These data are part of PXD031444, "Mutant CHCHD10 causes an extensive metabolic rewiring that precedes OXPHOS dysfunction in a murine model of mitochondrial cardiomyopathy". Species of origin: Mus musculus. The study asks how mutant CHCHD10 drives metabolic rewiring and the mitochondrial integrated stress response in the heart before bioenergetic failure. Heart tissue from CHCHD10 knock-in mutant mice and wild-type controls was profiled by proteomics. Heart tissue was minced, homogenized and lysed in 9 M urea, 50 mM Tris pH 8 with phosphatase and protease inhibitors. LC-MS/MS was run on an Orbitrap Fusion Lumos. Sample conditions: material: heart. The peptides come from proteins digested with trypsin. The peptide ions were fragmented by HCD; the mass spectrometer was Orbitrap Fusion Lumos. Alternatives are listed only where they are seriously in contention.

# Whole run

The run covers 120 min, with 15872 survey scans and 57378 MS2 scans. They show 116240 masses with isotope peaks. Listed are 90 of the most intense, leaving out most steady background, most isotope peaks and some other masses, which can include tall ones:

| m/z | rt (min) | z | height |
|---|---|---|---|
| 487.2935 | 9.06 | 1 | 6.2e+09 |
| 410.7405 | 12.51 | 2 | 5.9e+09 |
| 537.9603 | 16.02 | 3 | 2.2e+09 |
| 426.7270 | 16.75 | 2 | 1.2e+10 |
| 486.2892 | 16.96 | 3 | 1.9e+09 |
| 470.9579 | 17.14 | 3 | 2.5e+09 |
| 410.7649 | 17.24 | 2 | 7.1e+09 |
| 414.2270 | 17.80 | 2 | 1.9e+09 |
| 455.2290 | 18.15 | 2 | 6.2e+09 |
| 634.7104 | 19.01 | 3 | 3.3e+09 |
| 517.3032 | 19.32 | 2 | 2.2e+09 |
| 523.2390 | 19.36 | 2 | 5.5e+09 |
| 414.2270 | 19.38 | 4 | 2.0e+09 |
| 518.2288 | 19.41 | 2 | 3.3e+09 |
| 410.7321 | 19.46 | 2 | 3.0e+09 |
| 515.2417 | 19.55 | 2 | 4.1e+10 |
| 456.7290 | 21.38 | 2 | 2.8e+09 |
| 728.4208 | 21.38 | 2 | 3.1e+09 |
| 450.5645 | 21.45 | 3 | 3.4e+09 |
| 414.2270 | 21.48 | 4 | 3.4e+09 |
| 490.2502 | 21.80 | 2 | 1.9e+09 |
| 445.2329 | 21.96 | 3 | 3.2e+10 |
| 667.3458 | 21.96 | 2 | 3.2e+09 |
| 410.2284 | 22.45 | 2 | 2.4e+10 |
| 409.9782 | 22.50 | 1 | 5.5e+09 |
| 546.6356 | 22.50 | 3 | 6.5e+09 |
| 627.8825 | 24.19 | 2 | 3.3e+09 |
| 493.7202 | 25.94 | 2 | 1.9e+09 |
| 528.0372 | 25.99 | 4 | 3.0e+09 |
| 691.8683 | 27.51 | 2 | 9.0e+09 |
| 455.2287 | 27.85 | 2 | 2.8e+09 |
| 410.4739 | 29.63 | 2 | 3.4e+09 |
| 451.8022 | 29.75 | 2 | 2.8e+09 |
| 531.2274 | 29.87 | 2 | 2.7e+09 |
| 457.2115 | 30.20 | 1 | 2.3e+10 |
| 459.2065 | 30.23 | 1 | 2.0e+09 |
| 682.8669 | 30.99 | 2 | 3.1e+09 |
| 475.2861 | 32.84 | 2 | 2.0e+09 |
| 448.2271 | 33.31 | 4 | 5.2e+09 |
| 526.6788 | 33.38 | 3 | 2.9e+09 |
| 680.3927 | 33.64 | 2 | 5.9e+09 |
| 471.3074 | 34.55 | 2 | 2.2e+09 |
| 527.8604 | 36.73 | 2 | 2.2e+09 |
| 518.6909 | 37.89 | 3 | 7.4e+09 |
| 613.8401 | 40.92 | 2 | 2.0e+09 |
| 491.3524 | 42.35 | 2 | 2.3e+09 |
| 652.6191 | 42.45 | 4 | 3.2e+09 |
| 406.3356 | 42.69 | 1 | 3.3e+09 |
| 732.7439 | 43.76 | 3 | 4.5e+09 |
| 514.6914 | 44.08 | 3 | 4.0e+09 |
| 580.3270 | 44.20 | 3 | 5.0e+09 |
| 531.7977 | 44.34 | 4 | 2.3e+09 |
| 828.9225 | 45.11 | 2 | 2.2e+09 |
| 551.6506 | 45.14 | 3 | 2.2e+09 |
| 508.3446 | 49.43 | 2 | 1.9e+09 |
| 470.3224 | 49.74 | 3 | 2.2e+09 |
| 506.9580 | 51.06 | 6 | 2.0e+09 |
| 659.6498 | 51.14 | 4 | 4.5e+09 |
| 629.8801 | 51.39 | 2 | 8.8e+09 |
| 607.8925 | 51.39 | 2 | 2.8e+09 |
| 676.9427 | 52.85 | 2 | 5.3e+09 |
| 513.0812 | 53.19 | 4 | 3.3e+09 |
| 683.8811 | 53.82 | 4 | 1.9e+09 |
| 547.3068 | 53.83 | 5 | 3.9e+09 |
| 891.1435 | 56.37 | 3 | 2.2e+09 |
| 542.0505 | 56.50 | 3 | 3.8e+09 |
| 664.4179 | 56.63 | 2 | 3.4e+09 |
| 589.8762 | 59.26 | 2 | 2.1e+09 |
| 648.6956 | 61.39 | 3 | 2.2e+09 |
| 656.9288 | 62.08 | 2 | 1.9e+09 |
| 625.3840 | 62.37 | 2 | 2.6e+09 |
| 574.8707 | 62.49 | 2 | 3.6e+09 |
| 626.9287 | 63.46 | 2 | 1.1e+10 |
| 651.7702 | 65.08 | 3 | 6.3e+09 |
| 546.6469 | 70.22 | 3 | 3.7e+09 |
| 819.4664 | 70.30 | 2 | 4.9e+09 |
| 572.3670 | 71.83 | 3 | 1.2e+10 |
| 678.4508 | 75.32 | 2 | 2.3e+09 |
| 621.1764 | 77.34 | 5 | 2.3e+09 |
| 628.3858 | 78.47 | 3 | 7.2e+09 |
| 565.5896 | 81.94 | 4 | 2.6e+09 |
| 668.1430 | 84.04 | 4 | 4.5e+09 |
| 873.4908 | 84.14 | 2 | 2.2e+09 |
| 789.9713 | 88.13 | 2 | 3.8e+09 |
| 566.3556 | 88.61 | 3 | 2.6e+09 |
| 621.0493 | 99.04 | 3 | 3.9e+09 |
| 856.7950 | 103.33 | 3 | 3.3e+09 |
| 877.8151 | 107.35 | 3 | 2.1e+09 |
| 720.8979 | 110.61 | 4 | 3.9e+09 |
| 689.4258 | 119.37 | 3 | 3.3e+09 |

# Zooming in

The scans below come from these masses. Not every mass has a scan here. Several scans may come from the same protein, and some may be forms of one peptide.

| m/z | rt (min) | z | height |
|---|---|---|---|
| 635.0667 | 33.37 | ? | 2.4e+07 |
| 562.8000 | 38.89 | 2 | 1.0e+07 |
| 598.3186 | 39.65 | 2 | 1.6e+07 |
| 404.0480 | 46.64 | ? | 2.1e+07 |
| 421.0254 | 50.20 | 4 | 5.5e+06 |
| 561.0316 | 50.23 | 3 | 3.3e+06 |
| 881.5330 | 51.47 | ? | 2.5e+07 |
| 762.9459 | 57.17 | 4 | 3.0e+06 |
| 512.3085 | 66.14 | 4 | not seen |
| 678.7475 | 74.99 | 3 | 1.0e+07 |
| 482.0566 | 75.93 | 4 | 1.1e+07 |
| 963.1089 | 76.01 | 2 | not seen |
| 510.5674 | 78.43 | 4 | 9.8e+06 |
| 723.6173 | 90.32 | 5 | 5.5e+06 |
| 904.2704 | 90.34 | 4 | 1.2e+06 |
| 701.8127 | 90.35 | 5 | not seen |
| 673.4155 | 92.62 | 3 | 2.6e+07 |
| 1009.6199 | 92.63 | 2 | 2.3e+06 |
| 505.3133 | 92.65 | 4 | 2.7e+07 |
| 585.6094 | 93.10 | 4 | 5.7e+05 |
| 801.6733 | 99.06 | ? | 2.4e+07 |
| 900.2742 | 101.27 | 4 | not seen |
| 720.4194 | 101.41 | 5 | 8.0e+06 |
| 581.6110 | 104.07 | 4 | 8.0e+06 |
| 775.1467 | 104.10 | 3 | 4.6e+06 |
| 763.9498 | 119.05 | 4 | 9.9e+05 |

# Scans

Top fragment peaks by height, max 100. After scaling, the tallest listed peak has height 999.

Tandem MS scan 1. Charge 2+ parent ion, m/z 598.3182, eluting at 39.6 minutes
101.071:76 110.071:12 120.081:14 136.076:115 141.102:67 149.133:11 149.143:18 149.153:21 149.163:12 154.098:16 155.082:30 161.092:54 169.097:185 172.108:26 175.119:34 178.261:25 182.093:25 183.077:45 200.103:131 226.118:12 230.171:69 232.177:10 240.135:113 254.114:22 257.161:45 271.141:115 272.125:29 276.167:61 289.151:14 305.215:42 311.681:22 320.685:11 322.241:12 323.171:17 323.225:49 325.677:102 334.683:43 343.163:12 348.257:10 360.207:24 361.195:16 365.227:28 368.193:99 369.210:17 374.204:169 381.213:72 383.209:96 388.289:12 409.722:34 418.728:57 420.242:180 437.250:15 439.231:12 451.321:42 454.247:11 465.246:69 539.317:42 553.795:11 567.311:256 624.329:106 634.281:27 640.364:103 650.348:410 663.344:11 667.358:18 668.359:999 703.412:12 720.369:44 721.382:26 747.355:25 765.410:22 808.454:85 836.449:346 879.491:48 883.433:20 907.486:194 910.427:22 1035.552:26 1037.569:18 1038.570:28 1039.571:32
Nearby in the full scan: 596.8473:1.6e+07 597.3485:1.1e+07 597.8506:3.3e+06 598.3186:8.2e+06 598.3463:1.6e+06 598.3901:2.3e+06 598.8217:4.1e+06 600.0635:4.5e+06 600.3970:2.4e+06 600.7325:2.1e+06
Proposed peptide: [TMTpro]-DFTPAAQAA
Assignment confidence: secure
Protein: Hemoglobin subunit beta-1 (Hbb-b1, P02088) (or a close relative)
Ions assigned: 161.092 y2; 289.151 y3; 420.242 b1; 567.311 b2; 668.359 b3; 765.410 b4; 836.449 b5; 907.486 b6; 1035.552 b7; 271.141 y3-H2O; 272.125 y3-NH3; 343.163 y4-NH3; 650.348 b3-H2O; 539.317 a2; 640.364 a3; 808.454 a5; 879.491 a6; 141.102 internal-PA-CO; 169.097 internal-PA; 172.108 internal-AQ-CO; 200.103 internal-AQ; 240.135 internal-PAA; 368.193 internal-PAAQ; 439.231 internal-PAAQA; 101.071 Imm-Q; 120.081 Imm-F; 305.215 intact tag

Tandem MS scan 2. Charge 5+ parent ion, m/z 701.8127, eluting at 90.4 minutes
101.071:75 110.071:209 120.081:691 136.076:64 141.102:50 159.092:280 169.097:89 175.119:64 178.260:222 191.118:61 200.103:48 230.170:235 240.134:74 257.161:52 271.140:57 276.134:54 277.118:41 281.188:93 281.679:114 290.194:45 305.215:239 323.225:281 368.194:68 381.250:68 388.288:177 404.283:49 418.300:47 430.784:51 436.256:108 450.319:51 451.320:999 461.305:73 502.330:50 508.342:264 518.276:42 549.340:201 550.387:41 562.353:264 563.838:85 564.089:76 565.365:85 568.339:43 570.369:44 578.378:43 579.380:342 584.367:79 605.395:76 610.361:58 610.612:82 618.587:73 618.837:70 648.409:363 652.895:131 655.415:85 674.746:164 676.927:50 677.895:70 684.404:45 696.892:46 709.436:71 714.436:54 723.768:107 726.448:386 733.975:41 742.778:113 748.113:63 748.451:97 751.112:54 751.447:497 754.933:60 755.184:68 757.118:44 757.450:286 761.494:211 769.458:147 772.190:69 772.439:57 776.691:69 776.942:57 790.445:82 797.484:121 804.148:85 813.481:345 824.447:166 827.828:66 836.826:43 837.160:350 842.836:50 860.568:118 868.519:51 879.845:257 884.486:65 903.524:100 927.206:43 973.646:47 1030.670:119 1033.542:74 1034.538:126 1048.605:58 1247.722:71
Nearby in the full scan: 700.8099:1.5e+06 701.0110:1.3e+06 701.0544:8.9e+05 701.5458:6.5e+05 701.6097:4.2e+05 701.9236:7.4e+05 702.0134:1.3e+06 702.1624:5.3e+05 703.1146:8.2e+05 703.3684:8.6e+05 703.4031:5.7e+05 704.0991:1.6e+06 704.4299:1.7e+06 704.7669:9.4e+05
Proposed peptide: [TMTpro]-MIVIVLGHHLGK[TMTpro]DFTPAAQAAFQK[TMTpro]
Assignment confidence: secure
Protein: Hemoglobin subunit beta-1 (Hbb-b1, P02088) (or a close relative)
Ions assigned: 451.320 y1; 579.380 y2; 290.194 y2++; 726.448 y3; 797.484 y4; 868.519 y5; 436.256 b1; 549.340 b2; 648.409 b3; 761.494 b4; 860.568 b5; 973.646 b6; 1030.670 b7; 584.367 b8++; 652.895 b9++; 709.436 b10++; 674.746 b13+++; 723.768 b14+++; 757.450 b15+++; 813.481 b17+++; 837.160 b18+++; 879.845 b19+++; 903.524 b20+++; 927.206 b21+++; 562.353 y2-NH3; 281.679 y2-NH3++; 141.102 internal-PA-CO; 169.097 internal-PA; 200.103 internal-AQ; 240.134 internal-PAA; 271.140 internal-AAQ; 276.134 internal-FQ; 368.194 internal-PAAQ; 101.071 Imm-Q; 110.071 Imm-H; 120.081 Imm-F; 305.215 intact tag

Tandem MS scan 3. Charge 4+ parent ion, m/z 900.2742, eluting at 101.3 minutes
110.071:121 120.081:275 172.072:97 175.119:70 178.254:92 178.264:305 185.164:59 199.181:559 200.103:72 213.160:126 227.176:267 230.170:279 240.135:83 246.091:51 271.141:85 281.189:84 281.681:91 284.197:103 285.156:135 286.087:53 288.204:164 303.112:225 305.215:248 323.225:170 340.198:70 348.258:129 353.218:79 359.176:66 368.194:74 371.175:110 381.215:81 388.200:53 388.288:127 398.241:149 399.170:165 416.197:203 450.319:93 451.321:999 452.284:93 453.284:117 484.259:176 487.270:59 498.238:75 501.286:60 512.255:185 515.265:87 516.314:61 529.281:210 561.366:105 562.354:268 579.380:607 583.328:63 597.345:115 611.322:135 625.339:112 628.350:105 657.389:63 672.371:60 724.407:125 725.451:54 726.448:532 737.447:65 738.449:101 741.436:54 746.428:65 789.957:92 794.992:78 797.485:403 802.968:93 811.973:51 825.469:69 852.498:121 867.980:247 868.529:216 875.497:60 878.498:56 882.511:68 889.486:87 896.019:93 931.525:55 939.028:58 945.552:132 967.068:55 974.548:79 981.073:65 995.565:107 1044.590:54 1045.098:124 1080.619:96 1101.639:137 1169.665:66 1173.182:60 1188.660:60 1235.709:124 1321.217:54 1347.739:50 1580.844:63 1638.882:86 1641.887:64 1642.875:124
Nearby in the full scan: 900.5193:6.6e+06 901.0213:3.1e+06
Compared with scan 2, this peptide measures about 93.04 Da heavier. Shared peaks include that scan's y1, y2, y3, y4 and y5. Moved by the same mass: that scan's b3 to 741.436 (b7 here).
Proposed peptide: LLGNMIVIVLGHHLGK[TMTpro]DFTPAAQAAFQK[TMTpro]
Assignment confidence: secure
Protein: Hemoglobin subunit beta-1 (Hbb-b1, P02088) (or a close relative)
Ions assigned: 451.321 y1; 579.380 y2; 726.448 y3; 797.485 y4; 868.529 y5; 1235.709 y9; 1044.590 y14++; 1169.665 y16++; 227.176 b2; 284.197 b3; 398.241 b4; 529.281 b5; 741.436 b7; 561.366 y2-H2O; 562.354 y2-NH3; 281.681 y2-NH3++; 1580.844 y12-H2O; 381.215 b4-NH3; 512.255 b5-NH3; 625.339 b6-NH3; 724.407 b7-NH3; 1173.182 b19-H2O++; 199.181 a2; 501.286 a5; 896.019 prec-NH3++++; 172.072 internal-GN; 185.164 internal-IV-CO; 200.103 internal-AQ; 213.160 internal-IV; 240.135 internal-PAA; 246.091 internal-NM; 271.141 internal-AAQ; 285.156 internal-LGN; 303.112 internal-GNM; 359.176 internal-NMI; 368.194 internal-PAAQ; 416.197 internal-LGNM; 110.071 Imm-H; 120.081 Imm-F; 305.215 intact tag; 1045.098 y14++ M+1

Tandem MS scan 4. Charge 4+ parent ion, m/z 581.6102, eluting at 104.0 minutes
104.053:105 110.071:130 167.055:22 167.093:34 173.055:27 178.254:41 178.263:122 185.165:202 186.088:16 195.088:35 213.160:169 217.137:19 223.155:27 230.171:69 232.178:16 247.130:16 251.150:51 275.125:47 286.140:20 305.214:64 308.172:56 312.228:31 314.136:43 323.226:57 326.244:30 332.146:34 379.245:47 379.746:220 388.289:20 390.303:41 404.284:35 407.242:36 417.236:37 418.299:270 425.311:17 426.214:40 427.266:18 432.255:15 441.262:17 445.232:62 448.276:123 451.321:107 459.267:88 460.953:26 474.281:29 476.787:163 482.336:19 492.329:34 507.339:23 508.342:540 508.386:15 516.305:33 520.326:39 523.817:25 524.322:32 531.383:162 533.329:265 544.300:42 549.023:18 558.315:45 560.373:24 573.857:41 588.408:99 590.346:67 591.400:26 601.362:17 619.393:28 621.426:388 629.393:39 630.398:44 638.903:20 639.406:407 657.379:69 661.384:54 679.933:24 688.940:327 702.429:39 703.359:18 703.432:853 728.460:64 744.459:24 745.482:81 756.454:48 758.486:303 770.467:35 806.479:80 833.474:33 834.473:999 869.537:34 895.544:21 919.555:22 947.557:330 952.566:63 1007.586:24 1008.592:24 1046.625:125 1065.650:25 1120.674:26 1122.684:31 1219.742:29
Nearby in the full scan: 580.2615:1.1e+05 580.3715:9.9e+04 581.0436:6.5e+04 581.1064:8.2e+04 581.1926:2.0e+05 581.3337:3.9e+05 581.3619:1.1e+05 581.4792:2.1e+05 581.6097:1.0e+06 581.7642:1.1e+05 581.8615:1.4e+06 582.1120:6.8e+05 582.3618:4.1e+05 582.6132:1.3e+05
Proposed peptide: [TMTpro]-LLGN[Deamidated]MIVIVLGHHLGK[TMTpro]
Assignment confidence: secure
Protein: Hemoglobin subunit beta-1 (Hbb-b1, P02088) (or a close relative)
Ions assigned: 451.321 y1; 508.342 y2; 621.426 y3; 758.486 y4; 379.746 y4++; 895.544 y5; 448.276 y5++; 952.566 y6; 476.787 y6++; 1065.650 y7; 533.329 y7++; 639.406 y9++; 688.940 y10++; 745.482 y11++; 418.299 b1; 531.383 b2; 588.408 b3; 703.432 b4; 834.473 b5; 947.557 b6; 1046.625 b7; 390.303 a1; 806.479 a5; 167.093 internal-GH-CO; 173.055 internal-GN[Deamidated]; 185.165 internal-IV-CO; 195.088 internal-GH; 213.160 internal-IV; 223.155 internal-HL-CO; 247.130 internal-HH-CO; 251.150 internal-HL; 275.125 internal-HH; 286.140 internal-LGN[Deamidated]; 308.172 internal-LGH; 312.228 internal-VIV; 326.244 internal-IVI; 332.146 internal-GHH; 407.242 internal-VLGH; 425.311 internal-IVIV; 445.232 internal-LGHH; 104.053 Imm-M; 110.071 Imm-H; 305.214 intact tag

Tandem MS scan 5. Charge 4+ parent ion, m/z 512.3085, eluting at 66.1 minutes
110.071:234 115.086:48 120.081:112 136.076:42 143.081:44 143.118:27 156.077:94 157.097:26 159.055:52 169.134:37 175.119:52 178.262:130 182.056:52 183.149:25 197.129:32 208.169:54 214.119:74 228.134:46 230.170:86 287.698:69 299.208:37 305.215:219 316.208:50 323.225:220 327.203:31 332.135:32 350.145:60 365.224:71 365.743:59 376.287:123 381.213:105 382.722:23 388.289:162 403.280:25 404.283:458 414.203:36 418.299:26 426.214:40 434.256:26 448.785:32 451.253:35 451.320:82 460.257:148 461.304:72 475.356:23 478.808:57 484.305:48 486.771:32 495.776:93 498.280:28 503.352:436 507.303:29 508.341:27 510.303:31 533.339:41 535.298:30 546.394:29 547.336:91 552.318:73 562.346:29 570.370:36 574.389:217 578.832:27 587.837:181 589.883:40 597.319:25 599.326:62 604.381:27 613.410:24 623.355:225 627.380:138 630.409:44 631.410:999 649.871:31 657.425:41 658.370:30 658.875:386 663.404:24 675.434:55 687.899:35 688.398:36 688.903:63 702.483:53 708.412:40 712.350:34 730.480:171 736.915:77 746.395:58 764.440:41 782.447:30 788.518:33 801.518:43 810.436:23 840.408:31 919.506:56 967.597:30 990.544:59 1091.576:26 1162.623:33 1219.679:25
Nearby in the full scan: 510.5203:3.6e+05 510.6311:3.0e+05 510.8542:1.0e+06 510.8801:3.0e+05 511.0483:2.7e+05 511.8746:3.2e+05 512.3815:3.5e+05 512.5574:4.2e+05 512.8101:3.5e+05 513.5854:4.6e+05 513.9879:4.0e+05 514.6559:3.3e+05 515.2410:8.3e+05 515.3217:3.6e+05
Proposed peptide: [TMTpro]-VVAGVATALAHK[TMTpro]YH at M+1
Assignment confidence: secure
Protein: Hemoglobin subunit beta-1 (Hbb-b1, P02088) (or a close relative)
Ions assigned: 156.077 y1; 658.370 y9++; 404.283 b1; 503.352 b2; 574.389 b3; 631.410 b4; 730.480 b5; 801.518 b6; 376.287 a1; 475.356 a2; 546.394 a3; 702.483 a5; 228.134 internal-VAG; 327.203 internal-VAGV; 110.071 Imm-H; 136.076 Imm-Y; 305.215 intact tag; 658.875 y9++ M+1

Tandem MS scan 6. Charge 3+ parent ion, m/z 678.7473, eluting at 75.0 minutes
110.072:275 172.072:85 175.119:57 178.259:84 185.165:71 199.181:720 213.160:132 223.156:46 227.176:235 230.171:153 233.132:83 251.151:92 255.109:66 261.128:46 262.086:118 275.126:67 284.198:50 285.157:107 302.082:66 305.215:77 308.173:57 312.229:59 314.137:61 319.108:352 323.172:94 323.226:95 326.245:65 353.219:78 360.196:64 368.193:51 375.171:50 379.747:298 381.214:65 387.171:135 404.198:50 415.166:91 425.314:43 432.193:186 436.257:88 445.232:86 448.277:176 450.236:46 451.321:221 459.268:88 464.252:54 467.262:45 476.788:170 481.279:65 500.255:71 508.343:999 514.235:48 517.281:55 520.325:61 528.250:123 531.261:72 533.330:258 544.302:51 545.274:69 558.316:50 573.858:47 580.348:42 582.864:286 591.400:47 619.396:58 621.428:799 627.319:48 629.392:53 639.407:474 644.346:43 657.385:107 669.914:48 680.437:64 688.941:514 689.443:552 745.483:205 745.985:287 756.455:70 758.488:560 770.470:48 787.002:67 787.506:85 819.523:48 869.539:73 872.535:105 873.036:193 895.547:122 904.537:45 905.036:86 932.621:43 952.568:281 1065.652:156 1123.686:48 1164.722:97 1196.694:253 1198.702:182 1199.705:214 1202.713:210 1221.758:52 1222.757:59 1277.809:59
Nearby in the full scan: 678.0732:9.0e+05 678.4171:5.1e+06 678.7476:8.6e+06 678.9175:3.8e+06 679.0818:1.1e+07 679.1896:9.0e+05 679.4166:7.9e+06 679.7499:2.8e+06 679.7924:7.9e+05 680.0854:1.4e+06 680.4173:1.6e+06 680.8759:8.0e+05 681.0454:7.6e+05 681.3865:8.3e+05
Against scan 4, the neutral mass is about 289.19 Da lighter. The peaks in common include that scan's y5++, y6, y6++, y7, y7++, y9++, y10++ and y11++. Moved by the same mass: that scan's b5 to 545.274.
Proposed peptide: LLGNM[Oxidation]IVIVLGHHLGK[TMTpro]
Assignment confidence: secure
Protein: Hemoglobin subunit beta-1 (Hbb-b1, P02088) (or a close relative)
Ions assigned: 451.321 y1; 508.343 y2; 621.428 y3; 758.488 y4; 379.747 y4++; 895.547 y5; 448.277 y5++; 952.568 y6; 476.788 y6++; 1065.652 y7; 533.330 y7++; 1164.722 y8; 582.864 y8++; 1277.809 y9; 639.407 y9++; 688.941 y10++; 745.483 y11++; 904.537 y14++; 227.176 b2; 284.198 b3; 545.274 b5; 872.535 y14-CH4SO++; 381.214 b4-NH3; 481.279 b5-CH4SO; 528.250 b5-NH3; 199.181 a2; 517.281 a5; 172.072 internal-GN; 185.165 internal-IV-CO; 213.160 internal-IV; 223.156 internal-HL-CO; 233.132 internal-M[Oxidation]I-CO; 251.151 internal-HL; 261.128 internal-M[Oxidation]I; 262.086 internal-NM[Oxidation]; 275.126 internal-HH; 285.157 internal-LGN; 308.173 internal-LGH; 312.229 internal-VIV; 319.108 internal-GNM[Oxidation]; 326.245 internal-IVI; 360.196 internal-M[Oxidation]IV; 375.171 internal-NM[Oxidation]I; 425.314 internal-IVIV; 432.193 internal-LGNM[Oxidation]; 445.232 internal-LGHH; 110.072 Imm-H; 305.215 intact tag; 689.443 y10++ M+1; 745.985 y11++ M+1; 873.036 y14-CH4SO++ M+1; 905.036 y14++ M+1

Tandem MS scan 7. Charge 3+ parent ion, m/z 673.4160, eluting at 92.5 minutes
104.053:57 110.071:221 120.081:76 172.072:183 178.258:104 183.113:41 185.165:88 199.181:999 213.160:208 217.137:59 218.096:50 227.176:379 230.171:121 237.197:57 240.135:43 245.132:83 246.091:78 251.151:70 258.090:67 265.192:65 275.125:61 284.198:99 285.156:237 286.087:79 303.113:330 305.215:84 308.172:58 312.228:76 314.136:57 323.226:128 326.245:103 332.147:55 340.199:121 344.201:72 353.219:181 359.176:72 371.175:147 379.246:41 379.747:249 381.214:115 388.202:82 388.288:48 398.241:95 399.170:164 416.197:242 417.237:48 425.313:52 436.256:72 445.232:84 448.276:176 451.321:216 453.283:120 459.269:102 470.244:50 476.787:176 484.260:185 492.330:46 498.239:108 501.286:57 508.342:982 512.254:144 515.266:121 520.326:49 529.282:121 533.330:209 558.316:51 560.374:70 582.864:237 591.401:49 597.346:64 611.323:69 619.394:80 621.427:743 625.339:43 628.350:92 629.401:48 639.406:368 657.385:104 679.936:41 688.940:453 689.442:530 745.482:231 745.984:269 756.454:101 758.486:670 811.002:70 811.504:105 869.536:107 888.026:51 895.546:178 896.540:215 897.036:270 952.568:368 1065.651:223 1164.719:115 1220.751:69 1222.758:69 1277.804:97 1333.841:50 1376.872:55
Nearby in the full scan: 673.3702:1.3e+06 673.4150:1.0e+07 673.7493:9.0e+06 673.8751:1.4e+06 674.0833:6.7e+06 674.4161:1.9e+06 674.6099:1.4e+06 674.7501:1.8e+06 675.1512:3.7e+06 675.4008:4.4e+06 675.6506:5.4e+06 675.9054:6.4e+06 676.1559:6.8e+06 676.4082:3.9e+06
Compared with scan 6, the neutral mass is about 15.99 Da lighter. Recurring here: that scan's y7, y7++, y8, y8++, y9, y9++, y10++ and y11++. Moved by the same mass, divided by the ion's charge: scan 6's b5 to 529.282, y14++ to 896.540.
Proposed peptide: LLGNMIVIVLGHHLGK[TMTpro]
Assignment confidence: secure
Protein: Hemoglobin subunit beta-1 (Hbb-b1, P02088) (or a close relative)
Ions assigned: 451.321 y1; 508.342 y2; 621.427 y3; 758.486 y4; 379.747 y4++; 895.546 y5; 448.276 y5++; 952.568 y6; 476.787 y6++; 1065.651 y7; 533.330 y7++; 1164.719 y8; 582.864 y8++; 1277.804 y9; 639.406 y9++; 1376.872 y10; 688.940 y10++; 745.482 y11++; 811.002 y12++; 896.540 y14++; 227.176 b2; 284.198 b3; 398.241 b4; 529.282 b5; 888.026 y14-NH3++; 381.214 b4-NH3; 512.254 b5-NH3; 625.339 b6-NH3; 199.181 a2; 501.286 a5; 172.072 internal-GN; 185.165 internal-IV-CO; 213.160 internal-IV; 217.137 internal-MI-CO; 218.096 internal-NM-CO; 245.132 internal-MI; 246.091 internal-NM; 251.151 internal-HL; 275.125 internal-HH; 285.156 internal-LGN; 303.113 internal-GNM; 308.172 internal-LGH; 312.228 internal-VIV; 326.245 internal-IVI; 332.147 internal-GHH; 344.201 internal-MIV; 359.176 internal-NMI; 416.197 internal-LGNM; 425.313 internal-IVIV; 445.232 internal-LGHH; 104.053 Imm-M; 110.071 Imm-H; 305.215 intact tag; 689.442 y10++ M+1; 745.984 y11++ M+1; 811.504 y12++ M+1; 897.036 y14++ M+1

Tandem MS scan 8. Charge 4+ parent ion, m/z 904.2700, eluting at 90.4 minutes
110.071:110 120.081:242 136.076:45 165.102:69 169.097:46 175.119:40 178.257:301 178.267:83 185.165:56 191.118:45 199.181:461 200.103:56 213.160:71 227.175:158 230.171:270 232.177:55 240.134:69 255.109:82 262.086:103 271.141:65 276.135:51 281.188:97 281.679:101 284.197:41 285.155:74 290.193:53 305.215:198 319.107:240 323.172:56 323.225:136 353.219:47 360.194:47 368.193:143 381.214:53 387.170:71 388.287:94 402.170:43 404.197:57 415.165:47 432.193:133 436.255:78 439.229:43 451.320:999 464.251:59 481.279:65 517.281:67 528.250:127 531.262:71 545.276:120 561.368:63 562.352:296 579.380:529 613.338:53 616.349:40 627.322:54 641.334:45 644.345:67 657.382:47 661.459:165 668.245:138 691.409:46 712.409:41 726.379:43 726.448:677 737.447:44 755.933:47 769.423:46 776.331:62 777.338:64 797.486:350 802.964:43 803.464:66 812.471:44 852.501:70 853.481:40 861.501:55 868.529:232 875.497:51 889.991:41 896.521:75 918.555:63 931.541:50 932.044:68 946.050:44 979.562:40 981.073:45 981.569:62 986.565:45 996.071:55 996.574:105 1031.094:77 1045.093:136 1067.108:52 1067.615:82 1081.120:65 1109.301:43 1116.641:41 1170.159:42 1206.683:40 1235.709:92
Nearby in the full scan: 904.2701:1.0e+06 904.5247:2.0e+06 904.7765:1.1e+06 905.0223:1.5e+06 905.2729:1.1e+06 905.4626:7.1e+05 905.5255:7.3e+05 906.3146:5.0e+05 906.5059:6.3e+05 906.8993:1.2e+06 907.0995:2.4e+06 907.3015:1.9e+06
Relative to scan 3, the neutral mass is about 15.98 Da heavier. Recurring here: that scan's b2, b3, y1, y2, y3, y4, y5 and y9. Shifted by that mass: scan 3's b5 to 545.276.
Proposed peptide: LLGNM[Oxidation]IVIVLGHHLGK[TMTpro]DFTPAAQAAFQK[TMTpro]
Assignment confidence: probable
Protein: Hemoglobin subunit beta-1 (Hbb-b1, P02088) (or a close relative)
Ions assigned: 451.320 y1; 579.380 y2; 290.193 y2++; 726.448 y3; 797.486 y4; 868.529 y5; 996.574 y6; 1067.615 y7; 1235.709 y9; 227.175 b2; 284.197 b3; 545.276 b5; 561.368 y2-H2O; 562.352 y2-NH3; 281.679 y2-NH3++; 979.562 y6-NH3; 381.214 b4-NH3; 481.279 b5-CH4SO; 528.250 b5-NH3; 641.334 b6-NH3; 852.501 b8-H2O; 853.481 b8-NH3; 199.181 a2; 517.281 a5; 169.097 internal-PA; 185.165 internal-IV-CO; 200.103 internal-AQ; 213.160 internal-IV; 240.134 internal-PAA; 262.086 internal-NM[Oxidation]; 271.141 internal-AAQ; 276.135 internal-FQ; 285.155 internal-LGN; 319.107 internal-GNM[Oxidation]; 360.194 internal-M[Oxidation]IV; 368.193 internal-PAAQ; 432.193 internal-LGNM[Oxidation]; 439.229 internal-PAAQA; 110.071 Imm-H; 120.081 Imm-F; 305.215 intact tag

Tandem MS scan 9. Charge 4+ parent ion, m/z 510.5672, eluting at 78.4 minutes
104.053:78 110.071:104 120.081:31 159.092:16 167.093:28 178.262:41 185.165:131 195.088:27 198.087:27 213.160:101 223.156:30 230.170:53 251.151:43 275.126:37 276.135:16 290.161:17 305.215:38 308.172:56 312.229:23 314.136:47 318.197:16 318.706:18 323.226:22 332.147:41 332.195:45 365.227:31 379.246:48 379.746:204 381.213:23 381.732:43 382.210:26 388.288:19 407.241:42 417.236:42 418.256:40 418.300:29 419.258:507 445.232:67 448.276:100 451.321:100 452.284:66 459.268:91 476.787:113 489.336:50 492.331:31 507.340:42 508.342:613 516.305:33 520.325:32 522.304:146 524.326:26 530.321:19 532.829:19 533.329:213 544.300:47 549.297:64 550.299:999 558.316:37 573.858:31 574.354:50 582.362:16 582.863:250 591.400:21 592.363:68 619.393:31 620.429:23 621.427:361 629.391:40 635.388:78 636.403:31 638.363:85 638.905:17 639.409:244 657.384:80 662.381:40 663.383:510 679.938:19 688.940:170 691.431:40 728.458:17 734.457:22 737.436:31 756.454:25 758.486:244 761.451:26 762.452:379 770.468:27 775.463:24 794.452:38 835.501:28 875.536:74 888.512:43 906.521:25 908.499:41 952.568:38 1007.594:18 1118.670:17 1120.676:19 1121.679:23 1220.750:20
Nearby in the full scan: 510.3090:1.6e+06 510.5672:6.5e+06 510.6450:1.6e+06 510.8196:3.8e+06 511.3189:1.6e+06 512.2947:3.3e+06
Compared with scan 7, the neutral mass is about 21.01 Da heavier. The peaks in common include scan 7's y4++, y5++, y6, y6++, y7++, y8++, y9++ and y10++. Moved by the same mass: scan 7's b4 to 419.258 (b1 here), b5 to 550.299 (b2 here).
Proposed peptide: [TMTpro]-NMIVIVLGHHLGK[TMTpro]
Assignment confidence: secure
Protein: Hemoglobin subunit beta-1 (Hbb-b1, P02088) (or a close relative)
Ions assigned: 451.321 y1; 508.342 y2; 621.427 y3; 758.486 y4; 379.746 y4++; 448.276 y5++; 952.568 y6; 476.787 y6++; 318.197 y6+++; 533.329 y7++; 582.863 y8++; 639.409 y9++; 688.940 y10++; 419.258 b1; 550.299 b2; 663.383 b3; 762.452 b4; 875.536 b5; 530.321 b12+++; 574.354 y8-NH3++; 522.304 a2; 635.388 a3; 734.457 a4; 167.093 internal-GH-CO; 185.165 internal-IV-CO; 195.088 internal-GH; 213.160 internal-IV; 223.156 internal-HL-CO; 251.151 internal-HL; 275.126 internal-HH; 308.172 internal-LGH; 312.229 internal-VIV; 332.147 internal-GHH; 407.241 internal-VLGH; 445.232 internal-LGHH; 104.053 Imm-M; 110.071 Imm-H; 305.215 intact tag

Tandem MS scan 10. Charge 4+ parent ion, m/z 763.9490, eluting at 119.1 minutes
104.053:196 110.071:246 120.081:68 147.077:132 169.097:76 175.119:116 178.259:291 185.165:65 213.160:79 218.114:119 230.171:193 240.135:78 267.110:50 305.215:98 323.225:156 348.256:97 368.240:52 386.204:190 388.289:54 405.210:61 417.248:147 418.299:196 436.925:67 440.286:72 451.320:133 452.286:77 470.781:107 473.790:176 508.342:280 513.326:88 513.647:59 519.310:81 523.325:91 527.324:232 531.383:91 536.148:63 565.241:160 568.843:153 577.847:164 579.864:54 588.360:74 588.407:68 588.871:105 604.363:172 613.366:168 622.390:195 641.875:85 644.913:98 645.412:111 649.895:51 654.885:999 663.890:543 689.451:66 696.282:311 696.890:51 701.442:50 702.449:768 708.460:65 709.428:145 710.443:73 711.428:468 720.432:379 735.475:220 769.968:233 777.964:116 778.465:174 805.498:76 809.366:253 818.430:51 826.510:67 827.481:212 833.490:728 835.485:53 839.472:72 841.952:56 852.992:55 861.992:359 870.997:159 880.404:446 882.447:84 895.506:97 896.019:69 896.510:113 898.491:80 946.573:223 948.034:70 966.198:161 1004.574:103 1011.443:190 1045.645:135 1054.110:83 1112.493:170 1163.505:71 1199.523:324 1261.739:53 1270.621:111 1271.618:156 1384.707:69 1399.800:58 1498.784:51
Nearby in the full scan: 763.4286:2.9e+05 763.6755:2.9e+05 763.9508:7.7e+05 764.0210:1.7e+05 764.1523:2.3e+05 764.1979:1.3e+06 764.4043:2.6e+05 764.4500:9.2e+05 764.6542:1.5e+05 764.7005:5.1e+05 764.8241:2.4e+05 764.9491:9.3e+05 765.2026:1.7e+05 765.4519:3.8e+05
Compared with scan 4, this peptide measures about 729.36 Da heavier. The peaks in common include scan 4's b1, b2 and b3.
Proposed peptide: [TMTpro]-LLGNMIVIVLGHHLGK[TMTpro]DFTPAAQ
Assignment confidence: secure
Protein: Hemoglobin subunit beta-1 (Hbb-b1, P02088) (or a close relative)
Ions assigned: 147.077 y1; 218.114 y2; 386.204 y4; 841.952 y13++; 898.491 y14++; 948.034 y15++; 1004.574 y16++; 1054.110 y17++; 418.299 b1; 531.383 b2; 588.407 b3; 702.449 b4; 833.490 b5; 946.573 b6; 1045.645 b7; 805.498 a5; 240.135 internal-PAA; 104.053 Imm-M; 110.071 Imm-H; 120.081 Imm-F; 305.215 intact tag

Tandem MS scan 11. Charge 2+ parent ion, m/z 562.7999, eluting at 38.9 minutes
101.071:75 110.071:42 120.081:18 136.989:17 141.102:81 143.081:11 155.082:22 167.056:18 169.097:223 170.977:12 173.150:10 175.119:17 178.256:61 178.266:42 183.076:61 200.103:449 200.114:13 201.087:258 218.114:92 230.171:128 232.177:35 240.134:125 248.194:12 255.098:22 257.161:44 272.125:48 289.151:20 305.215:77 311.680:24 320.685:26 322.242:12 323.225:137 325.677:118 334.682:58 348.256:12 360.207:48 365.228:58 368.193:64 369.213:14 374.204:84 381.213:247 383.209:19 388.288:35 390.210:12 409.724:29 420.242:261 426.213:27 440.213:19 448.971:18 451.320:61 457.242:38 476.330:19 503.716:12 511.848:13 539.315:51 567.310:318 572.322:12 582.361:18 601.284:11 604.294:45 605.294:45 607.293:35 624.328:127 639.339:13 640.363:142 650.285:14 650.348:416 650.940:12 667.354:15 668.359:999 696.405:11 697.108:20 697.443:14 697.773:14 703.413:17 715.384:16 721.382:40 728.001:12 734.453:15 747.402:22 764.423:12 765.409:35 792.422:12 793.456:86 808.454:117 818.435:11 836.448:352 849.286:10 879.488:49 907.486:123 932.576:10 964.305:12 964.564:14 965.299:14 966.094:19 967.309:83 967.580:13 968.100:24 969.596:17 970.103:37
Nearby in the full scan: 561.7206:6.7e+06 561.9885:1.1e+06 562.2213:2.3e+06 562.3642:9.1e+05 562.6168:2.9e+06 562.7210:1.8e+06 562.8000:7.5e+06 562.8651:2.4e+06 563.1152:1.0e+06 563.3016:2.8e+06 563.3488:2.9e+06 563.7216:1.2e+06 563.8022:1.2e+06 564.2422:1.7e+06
Relative to scan 1, the neutral mass is about 71.04 Da lighter. Shared peaks include that scan's b1, b2, b3, b4, b5 and b6. Moved by the same mass: that scan's y3 to 218.114 (y2 here).
Proposed peptide: [TMTpro]-DFTPAAQA
Assignment confidence: secure
Protein: Hemoglobin subunit beta-1 (Hbb-b1, P02088) (or a close relative)
Ions assigned: 218.114 y2; 289.151 y3; 457.242 y5; 420.242 b1; 567.310 b2; 668.359 b3; 765.409 b4; 836.448 b5; 907.486 b6; 200.103 y2-H2O; 201.087 y2-NH3; 272.125 y3-NH3; 440.213 y5-NH3; 650.348 b3-H2O; 747.402 b4-H2O; 818.435 b5-H2O; 539.315 a2; 640.363 a3; 808.454 a5; 879.488 a6; 141.102 internal-PA-CO; 143.081 internal-AA; 169.097 internal-PA; 240.134 internal-PAA; 368.193 internal-PAAQ; 101.071 Imm-Q; 120.081 Imm-F; 305.215 intact tag

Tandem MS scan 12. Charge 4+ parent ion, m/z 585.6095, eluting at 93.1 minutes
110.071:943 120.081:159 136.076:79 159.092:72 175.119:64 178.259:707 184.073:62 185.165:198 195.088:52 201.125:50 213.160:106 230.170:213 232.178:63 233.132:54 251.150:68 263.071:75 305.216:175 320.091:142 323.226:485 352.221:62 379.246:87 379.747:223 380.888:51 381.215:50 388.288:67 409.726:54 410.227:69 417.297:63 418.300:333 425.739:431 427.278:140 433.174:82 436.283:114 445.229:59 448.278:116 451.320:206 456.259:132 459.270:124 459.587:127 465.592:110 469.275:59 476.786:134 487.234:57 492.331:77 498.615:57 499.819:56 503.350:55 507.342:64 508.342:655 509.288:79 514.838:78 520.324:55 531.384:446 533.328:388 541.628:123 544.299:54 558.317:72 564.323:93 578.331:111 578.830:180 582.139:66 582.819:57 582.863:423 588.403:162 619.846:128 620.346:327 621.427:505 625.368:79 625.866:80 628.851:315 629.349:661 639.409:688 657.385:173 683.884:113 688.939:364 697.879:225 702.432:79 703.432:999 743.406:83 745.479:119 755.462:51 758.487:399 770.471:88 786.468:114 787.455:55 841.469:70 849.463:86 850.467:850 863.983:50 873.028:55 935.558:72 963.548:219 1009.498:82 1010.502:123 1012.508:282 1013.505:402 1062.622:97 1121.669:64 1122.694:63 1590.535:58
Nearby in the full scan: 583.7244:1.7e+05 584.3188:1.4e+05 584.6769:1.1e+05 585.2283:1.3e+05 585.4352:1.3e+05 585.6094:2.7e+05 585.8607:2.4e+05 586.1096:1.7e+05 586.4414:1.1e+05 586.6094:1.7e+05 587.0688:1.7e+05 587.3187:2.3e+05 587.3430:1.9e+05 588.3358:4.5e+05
Relative to scan 4, this peptide measures about 16.00 Da heavier. The peaks in common include that scan's y4, y4++, y5++, y6++, y7++, y9++, y10++ and y11++. Shifted by that mass: scan 4's b5 to 850.467, b6 to 963.548, b7 to 1062.622.
Proposed peptide: [TMTpro]-LLGN[Deamidated]M[Oxidation]IVIVLGHHLGK[TMTpro]
Assignment confidence: secure
Protein: Hemoglobin subunit beta-1 (Hbb-b1, P02088) (or a close relative)
Ions assigned: 451.320 y1; 508.342 y2; 621.427 y3; 758.487 y4; 379.747 y4++; 448.278 y5++; 476.786 y6++; 533.328 y7++; 582.863 y8++; 639.409 y9++; 688.939 y10++; 745.479 y11++; 418.300 b1; 531.384 b2; 588.403 b3; 703.432 b4; 850.467 b5; 963.548 b6; 1062.622 b7; 786.468 b5-CH4SO; 935.558 a6; 185.165 internal-IV-CO; 195.088 internal-GH; 213.160 internal-IV; 251.150 internal-HL; 263.071 internal-N[Deamidated]M[Oxidation]; 320.091 internal-GN[Deamidated]M[Oxidation]; 433.174 internal-LGN[Deamidated]M[Oxidation]; 445.229 internal-LGHH; 110.071 Imm-H; 305.216 intact tag

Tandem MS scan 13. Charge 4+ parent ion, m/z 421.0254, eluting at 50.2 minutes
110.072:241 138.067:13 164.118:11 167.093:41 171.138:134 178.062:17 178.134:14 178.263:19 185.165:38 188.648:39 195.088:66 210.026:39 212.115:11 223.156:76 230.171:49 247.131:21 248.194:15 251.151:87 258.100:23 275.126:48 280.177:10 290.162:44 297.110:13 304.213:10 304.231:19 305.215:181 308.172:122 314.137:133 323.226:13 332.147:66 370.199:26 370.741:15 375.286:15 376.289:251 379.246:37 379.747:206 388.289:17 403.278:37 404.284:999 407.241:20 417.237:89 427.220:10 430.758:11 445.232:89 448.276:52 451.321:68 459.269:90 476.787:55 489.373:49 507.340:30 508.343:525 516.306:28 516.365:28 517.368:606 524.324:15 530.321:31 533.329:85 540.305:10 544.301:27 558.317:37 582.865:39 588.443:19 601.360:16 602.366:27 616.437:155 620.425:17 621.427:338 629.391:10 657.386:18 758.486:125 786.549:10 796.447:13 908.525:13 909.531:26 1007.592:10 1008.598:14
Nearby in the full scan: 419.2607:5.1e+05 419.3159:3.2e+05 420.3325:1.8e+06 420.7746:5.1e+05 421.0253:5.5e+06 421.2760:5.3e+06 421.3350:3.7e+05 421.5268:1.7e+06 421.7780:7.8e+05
Relative to scan 7, the neutral mass is about 337.15 Da lighter. Shared peaks include scan 7's y2, y3, y4, y4++, y5++, y6++, y7++ and y8++.
Proposed peptide: [TMTpro]-VIVLGHHLGK[TMTpro]
Assignment confidence: secure
Protein: Hemoglobin subunit beta-1 (Hbb-b1, P02088) (or a close relative)
Ions assigned: 451.321 y1; 508.343 y2; 621.427 y3; 758.486 y4; 379.747 y4++; 448.276 y5++; 476.787 y6++; 533.329 y7++; 582.865 y8++; 404.284 b1; 517.368 b2; 616.437 b3; 786.549 b5; 376.289 a1; 489.373 a2; 588.443 a3; 167.093 internal-GH-CO; 195.088 internal-GH; 223.156 internal-HL-CO; 247.131 internal-HH-CO; 251.151 internal-HL; 275.126 internal-HH; 308.172 internal-LGH; 332.147 internal-GHH; 407.241 internal-VLGH; 445.232 internal-LGHH; 110.072 Imm-H; 305.215 intact tag

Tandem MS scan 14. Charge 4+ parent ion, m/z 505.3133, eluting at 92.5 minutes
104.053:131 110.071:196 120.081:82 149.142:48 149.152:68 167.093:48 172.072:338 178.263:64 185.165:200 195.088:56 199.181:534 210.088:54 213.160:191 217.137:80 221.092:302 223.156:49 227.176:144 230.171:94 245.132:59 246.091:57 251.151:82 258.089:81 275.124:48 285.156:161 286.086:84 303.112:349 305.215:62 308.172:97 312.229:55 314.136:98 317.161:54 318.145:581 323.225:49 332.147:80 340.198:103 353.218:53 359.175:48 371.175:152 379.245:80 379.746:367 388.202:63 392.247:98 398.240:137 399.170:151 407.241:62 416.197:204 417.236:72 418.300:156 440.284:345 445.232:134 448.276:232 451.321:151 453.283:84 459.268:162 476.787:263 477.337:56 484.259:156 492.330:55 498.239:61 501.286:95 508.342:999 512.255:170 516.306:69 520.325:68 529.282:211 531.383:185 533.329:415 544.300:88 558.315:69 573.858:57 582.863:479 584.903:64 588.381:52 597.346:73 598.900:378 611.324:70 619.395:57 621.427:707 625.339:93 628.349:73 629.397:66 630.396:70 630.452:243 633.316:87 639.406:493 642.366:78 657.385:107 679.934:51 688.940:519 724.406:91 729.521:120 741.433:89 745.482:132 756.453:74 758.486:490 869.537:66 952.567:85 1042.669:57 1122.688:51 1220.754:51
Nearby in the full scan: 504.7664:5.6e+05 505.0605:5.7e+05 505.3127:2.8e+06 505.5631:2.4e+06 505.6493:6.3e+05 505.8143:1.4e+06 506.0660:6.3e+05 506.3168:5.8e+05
The same neutral mass as scan 7, in a different charge state and at about the same time. Recurring here: that scan's y5++, y6, y6++, y7++, y8++, y9++, y10++ and y11++.
Proposed peptide: LLGNMIVIVLGHHLGK[TMTpro]
Assignment confidence: secure
Protein: Hemoglobin subunit beta-1 (Hbb-b1, P02088) (or a close relative)
Ions assigned: 451.321 y1; 508.342 y2; 621.427 y3; 758.486 y4; 379.746 y4++; 448.276 y5++; 952.567 y6; 476.787 y6++; 533.329 y7++; 582.863 y8++; 639.406 y9++; 688.940 y10++; 745.482 y11++; 227.176 b2; 398.240 b4; 529.282 b5; 642.366 b6; 741.433 b7; 512.255 b5-NH3; 625.339 b6-NH3; 724.406 b7-NH3; 199.181 a2; 501.286 a5; 167.093 internal-GH-CO; 172.072 internal-GN; 185.165 internal-IV-CO; 195.088 internal-GH; 213.160 internal-IV; 217.137 internal-MI-CO; 223.156 internal-HL-CO; 245.132 internal-MI; 246.091 internal-NM; 251.151 internal-HL; 275.124 internal-HH; 285.156 internal-LGN; 303.112 internal-GNM; 308.172 internal-LGH; 312.229 internal-VIV; 332.147 internal-GHH; 359.175 internal-NMI; 407.241 internal-VLGH; 416.197 internal-LGNM; 445.232 internal-LGHH; 104.053 Imm-M; 110.071 Imm-H; 305.215 intact tag

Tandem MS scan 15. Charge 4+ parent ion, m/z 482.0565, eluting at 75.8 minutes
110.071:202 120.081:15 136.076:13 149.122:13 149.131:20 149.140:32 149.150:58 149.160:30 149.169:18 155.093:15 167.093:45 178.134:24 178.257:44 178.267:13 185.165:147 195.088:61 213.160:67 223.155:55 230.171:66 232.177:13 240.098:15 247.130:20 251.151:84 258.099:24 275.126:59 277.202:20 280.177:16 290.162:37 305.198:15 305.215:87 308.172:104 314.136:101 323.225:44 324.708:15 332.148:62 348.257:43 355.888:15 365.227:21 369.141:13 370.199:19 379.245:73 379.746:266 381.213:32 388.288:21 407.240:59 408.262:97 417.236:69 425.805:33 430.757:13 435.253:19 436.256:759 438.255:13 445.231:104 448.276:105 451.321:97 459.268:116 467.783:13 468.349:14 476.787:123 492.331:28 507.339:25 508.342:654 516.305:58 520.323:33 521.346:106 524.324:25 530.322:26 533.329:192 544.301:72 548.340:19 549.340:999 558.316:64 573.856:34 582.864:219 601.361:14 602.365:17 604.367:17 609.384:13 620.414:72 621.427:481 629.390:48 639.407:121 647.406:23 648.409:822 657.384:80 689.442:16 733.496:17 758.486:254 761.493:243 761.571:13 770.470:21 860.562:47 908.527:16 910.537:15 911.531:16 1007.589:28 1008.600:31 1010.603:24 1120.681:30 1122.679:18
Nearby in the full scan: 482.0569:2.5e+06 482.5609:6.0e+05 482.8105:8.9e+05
Compared with scan 14, this peptide measures about 93.03 Da lighter. Recurring here: scan 14's y3, y4, y4++, y5++, y6++, y7++, y8++ and y9++. Shifted by that mass: that scan's b5 to 436.256 (b1 here), b6 to 549.340 (b2 here), b7 to 648.409 (b3 here).
Proposed peptide: [TMTpro]-MIVIVLGHHLGK[TMTpro]
Assignment confidence: secure
Protein: Hemoglobin subunit beta-1 (Hbb-b1, P02088) (or a close relative)
Ions assigned: 451.321 y1; 508.342 y2; 621.427 y3; 758.486 y4; 379.746 y4++; 448.276 y5++; 476.787 y6++; 533.329 y7++; 355.888 y7+++; 582.864 y8++; 639.407 y9++; 436.256 b1; 549.340 b2; 648.409 b3; 761.493 b4; 860.562 b5; 408.262 a1; 521.346 a2; 620.414 a3; 733.496 a4; 167.093 internal-GH-CO; 185.165 internal-IV-CO; 195.088 internal-GH; 213.160 internal-IV; 223.155 internal-HL-CO; 247.130 internal-HH-CO; 251.151 internal-HL; 275.126 internal-HH; 308.172 internal-LGH; 332.148 internal-GHH; 407.240 internal-VLGH; 445.231 internal-LGHH; 110.071 Imm-H; 305.215 intact tag

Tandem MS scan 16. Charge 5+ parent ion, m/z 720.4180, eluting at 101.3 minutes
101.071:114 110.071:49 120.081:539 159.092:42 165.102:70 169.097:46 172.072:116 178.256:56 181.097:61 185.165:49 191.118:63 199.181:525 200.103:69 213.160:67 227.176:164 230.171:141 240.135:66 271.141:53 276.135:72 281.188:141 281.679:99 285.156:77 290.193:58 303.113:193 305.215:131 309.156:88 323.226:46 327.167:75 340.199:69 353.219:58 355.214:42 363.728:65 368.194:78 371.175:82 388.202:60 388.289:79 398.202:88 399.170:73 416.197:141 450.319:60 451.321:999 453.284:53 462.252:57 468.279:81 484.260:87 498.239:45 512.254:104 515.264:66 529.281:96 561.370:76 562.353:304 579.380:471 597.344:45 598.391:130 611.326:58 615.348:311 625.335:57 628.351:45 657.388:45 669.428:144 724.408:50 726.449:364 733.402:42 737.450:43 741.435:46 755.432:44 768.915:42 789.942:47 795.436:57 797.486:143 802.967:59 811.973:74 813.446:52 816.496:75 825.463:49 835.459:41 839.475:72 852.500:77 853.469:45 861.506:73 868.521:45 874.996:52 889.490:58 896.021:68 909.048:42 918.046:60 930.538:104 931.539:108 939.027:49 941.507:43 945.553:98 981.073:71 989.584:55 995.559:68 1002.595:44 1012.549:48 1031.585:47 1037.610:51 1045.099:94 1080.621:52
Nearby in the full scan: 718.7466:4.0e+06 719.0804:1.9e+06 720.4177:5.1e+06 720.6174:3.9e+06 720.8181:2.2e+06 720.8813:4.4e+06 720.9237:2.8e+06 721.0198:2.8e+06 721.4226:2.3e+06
The same neutral mass as scan 3, in a different charge state and at about the same time. Shared peaks include scan 3's b2, b5, b7, y1, y2, y3, y4 and y5.
Proposed peptide: LLGNMIVIVLGHHLGK[TMTpro]DFTPAAQAAFQK[TMTpro]
Assignment confidence: probable
Protein: Hemoglobin subunit beta-1 (Hbb-b1, P02088) (or a close relative)
Ions assigned: 451.321 y1; 579.380 y2; 290.193 y2++; 726.449 y3; 363.728 y3++; 797.486 y4; 868.521 y5; 227.176 b2; 529.281 b5; 741.435 b7; 561.370 y2-H2O; 562.353 y2-NH3; 281.679 y2-NH3++; 355.214 y3-NH3++; 512.254 b5-NH3; 625.335 b6-NH3; 724.408 b7-NH3; 199.181 a2; 169.097 internal-PA; 172.072 internal-GN; 185.165 internal-IV-CO; 200.103 internal-AQ; 213.160 internal-IV; 240.135 internal-PAA; 271.141 internal-AAQ; 276.135 internal-FQ; 285.156 internal-LGN; 303.113 internal-GNM; 368.194 internal-PAAQ; 416.197 internal-LGNM; 101.071 Imm-Q; 110.071 Imm-H; 120.081 Imm-F; 305.215 intact tag

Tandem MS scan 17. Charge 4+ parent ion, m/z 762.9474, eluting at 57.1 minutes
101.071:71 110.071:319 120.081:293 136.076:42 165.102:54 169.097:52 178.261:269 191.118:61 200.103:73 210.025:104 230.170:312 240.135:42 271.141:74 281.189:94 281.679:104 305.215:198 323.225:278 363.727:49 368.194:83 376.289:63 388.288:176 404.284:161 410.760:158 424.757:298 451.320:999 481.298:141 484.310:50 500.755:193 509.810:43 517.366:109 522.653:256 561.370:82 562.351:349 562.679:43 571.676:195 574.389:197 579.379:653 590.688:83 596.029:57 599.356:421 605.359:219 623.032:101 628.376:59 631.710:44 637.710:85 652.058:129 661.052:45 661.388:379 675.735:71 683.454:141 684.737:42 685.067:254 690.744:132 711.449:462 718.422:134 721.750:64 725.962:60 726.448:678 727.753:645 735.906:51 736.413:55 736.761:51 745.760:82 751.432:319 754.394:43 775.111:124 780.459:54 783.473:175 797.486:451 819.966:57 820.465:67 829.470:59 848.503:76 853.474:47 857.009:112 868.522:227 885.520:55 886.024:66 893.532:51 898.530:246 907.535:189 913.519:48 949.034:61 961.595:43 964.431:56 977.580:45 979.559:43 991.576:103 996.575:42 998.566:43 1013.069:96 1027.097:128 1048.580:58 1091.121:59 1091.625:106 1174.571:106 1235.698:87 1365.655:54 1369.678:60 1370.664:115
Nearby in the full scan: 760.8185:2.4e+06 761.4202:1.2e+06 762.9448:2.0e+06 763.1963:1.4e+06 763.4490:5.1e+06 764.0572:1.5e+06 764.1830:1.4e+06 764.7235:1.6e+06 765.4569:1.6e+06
Relative to scan 2, the neutral mass is about 456.27 Da lighter. The peaks in common include scan 2's y1, y2, y3, y4 and y5. Shifted by that mass, divided by the ion's charge: scan 2's b6 to 517.366 (b2 here), b7 to 574.389 (b3 here), b9++ to 424.757 (b5++ here), b10++ to 481.298 (b6++ here), b13+++ to 522.653 (b9+++ here).
Proposed peptide: [TMTpro]-VLGHHLGK[TMTpro]DFTPAAQAAFQK[TMTpro]
Assignment confidence: secure
Protein: Hemoglobin subunit beta-1 (Hbb-b1, P02088) (or a close relative)
Ions assigned: 451.320 y1; 579.379 y2; 726.448 y3; 363.727 y3++; 797.486 y4; 868.522 y5; 996.575 y6; 1235.698 y9; 404.284 b1; 517.366 b2; 574.389 b3; 711.449 b4; 848.503 b5; 424.757 b5++; 961.595 b6; 481.298 b6++; 509.810 b7++; 725.962 b8++; 484.310 b8+++; 783.473 b9++; 522.653 b9+++; 857.009 b10++; 571.676 b10+++; 907.535 b11++; 605.359 b11+++; 637.710 b12+++; 991.576 b13++; 661.388 b13+++; 1027.097 b14++; 685.067 b14+++; 1091.121 b15++; 727.753 b15+++; 751.432 b16+++; 775.111 b17+++; 561.370 y2-H2O; 562.351 y2-NH3; 281.679 y2-NH3++; 780.459 y4-NH3; 979.559 y6-NH3; 898.530 b11-H2O++; 376.289 a1; 683.454 a4; 169.097 internal-PA; 200.103 internal-AQ; 240.135 internal-PAA; 271.141 internal-AAQ; 368.194 internal-PAAQ; 101.071 Imm-Q; 110.071 Imm-H; 120.081 Imm-F; 305.215 intact tag; 1091.625 b15++ M+1

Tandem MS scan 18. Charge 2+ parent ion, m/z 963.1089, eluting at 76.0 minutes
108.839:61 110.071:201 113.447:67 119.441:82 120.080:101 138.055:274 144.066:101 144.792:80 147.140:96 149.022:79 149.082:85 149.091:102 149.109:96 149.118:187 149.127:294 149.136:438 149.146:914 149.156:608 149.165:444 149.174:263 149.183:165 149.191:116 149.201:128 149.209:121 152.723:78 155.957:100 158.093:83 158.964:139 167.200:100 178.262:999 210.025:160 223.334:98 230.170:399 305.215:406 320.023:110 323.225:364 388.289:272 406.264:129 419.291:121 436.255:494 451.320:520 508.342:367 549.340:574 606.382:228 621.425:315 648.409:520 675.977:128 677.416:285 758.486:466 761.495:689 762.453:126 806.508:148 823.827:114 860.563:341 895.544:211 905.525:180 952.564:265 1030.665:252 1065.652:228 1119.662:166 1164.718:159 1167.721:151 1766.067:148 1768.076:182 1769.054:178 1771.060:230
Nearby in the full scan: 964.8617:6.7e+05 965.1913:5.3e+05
The same neutral mass as scan 15, at another charge and at about the same time. Recurring here: scan 15's b2, b3, b4, b5, y1, y2, y3 and y4.
Proposed peptide: [TMTpro]-MIVIVLGHHLGK[TMTpro]
Assignment confidence: secure
Protein: Hemoglobin subunit beta-1 (Hbb-b1, P02088) (or a close relative)
Ions assigned: 451.320 y1; 508.342 y2; 621.425 y3; 758.486 y4; 895.544 y5; 952.564 y6; 1065.652 y7; 1164.718 y8; 436.255 b1; 549.340 b2; 648.409 b3; 761.495 b4; 860.563 b5; 1030.665 b7; 1167.721 b8; 110.071 Imm-H; 305.215 intact tag

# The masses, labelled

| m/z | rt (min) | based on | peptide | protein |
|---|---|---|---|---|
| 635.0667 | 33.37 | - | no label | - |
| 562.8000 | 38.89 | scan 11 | [TMTpro]-DFTPAAQA | Hbb-b1 (or a close relative) |
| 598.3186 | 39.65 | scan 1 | [TMTpro]-DFTPAAQAA | Hbb-b1 (or a close relative) |
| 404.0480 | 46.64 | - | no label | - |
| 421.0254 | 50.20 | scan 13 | [TMTpro]-VIVLGHHLGK[TMTpro] | Hbb-b1 (or a close relative) |
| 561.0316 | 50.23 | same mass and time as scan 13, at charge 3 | [TMTpro]-VIVLGHHLGK[TMTpro] | Hbb-b1 (or a close relative) |
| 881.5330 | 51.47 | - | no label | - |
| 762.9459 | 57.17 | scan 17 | [TMTpro]-VLGHHLGK[TMTpro]DFTPAAQAAFQK[TMTpro] | Hbb-b1 (or a close relative) |
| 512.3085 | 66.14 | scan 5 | [TMTpro]-VVAGVATALAHK[TMTpro]YH at M+1 | Hbb-b1 (or a close relative) |
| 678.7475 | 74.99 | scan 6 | LLGNM[Oxidation]IVIVLGHHLGK[TMTpro] | Hbb-b1 (or a close relative) |
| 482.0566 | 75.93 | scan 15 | [TMTpro]-MIVIVLGHHLGK[TMTpro] | Hbb-b1 (or a close relative) |
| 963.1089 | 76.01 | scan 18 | [TMTpro]-MIVIVLGHHLGK[TMTpro] | Hbb-b1 (or a close relative) |
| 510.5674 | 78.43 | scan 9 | [TMTpro]-NMIVIVLGHHLGK[TMTpro] | Hbb-b1 (or a close relative) |
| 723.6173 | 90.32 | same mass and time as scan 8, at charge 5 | LLGNM[Oxidation]IVIVLGHHLGK[TMTpro]DFTPAAQAAFQK[TMTpro] | Hbb-b1 (or a close relative) |
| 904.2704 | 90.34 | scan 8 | LLGNM[Oxidation]IVIVLGHHLGK[TMTpro]DFTPAAQAAFQK[TMTpro] | Hbb-b1 (or a close relative) |
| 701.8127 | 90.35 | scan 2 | [TMTpro]-MIVIVLGHHLGK[TMTpro]DFTPAAQAAFQK[TMTpro] | Hbb-b1 (or a close relative) |
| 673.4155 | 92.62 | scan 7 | LLGNMIVIVLGHHLGK[TMTpro] | Hbb-b1 (or a close relative) |
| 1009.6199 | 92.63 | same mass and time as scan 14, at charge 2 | LLGNMIVIVLGHHLGK[TMTpro] | Hbb-b1 (or a close relative) |
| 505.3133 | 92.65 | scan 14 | LLGNMIVIVLGHHLGK[TMTpro] | Hbb-b1 (or a close relative) |
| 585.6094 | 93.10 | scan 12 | [TMTpro]-LLGN[Deamidated]M[Oxidation]IVIVLGHHLGK[TMTpro] | Hbb-b1 (or a close relative) |
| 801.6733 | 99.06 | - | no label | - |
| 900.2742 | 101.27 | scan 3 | LLGNMIVIVLGHHLGK[TMTpro]DFTPAAQAAFQK[TMTpro] | Hbb-b1 (or a close relative) |
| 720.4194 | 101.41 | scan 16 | LLGNMIVIVLGHHLGK[TMTpro]DFTPAAQAAFQK[TMTpro] | Hbb-b1 (or a close relative) |
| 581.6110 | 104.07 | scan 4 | [TMTpro]-LLGN[Deamidated]MIVIVLGHHLGK[TMTpro] | Hbb-b1 (or a close relative) |
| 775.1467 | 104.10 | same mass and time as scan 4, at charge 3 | [TMTpro]-LLGN[Deamidated]MIVIVLGHHLGK[TMTpro] | Hbb-b1 (or a close relative) |
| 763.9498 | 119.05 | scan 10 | [TMTpro]-LLGNMIVIVLGHHLGK[TMTpro]DFTPAAQ | Hbb-b1 (or a close relative) |

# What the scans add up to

- Scans 1, 2, 3, 4, 5, 6, 7, 8, 9, 10, 11, 12, 13, 14, 15, 16, 17 and 18: 11 peptides of Hemoglobin subunit beta-1 (Hbb-b1, P02088). These scans cover residues 106-147 of its 147 residues. 5 of the peptides could also come from a close relative.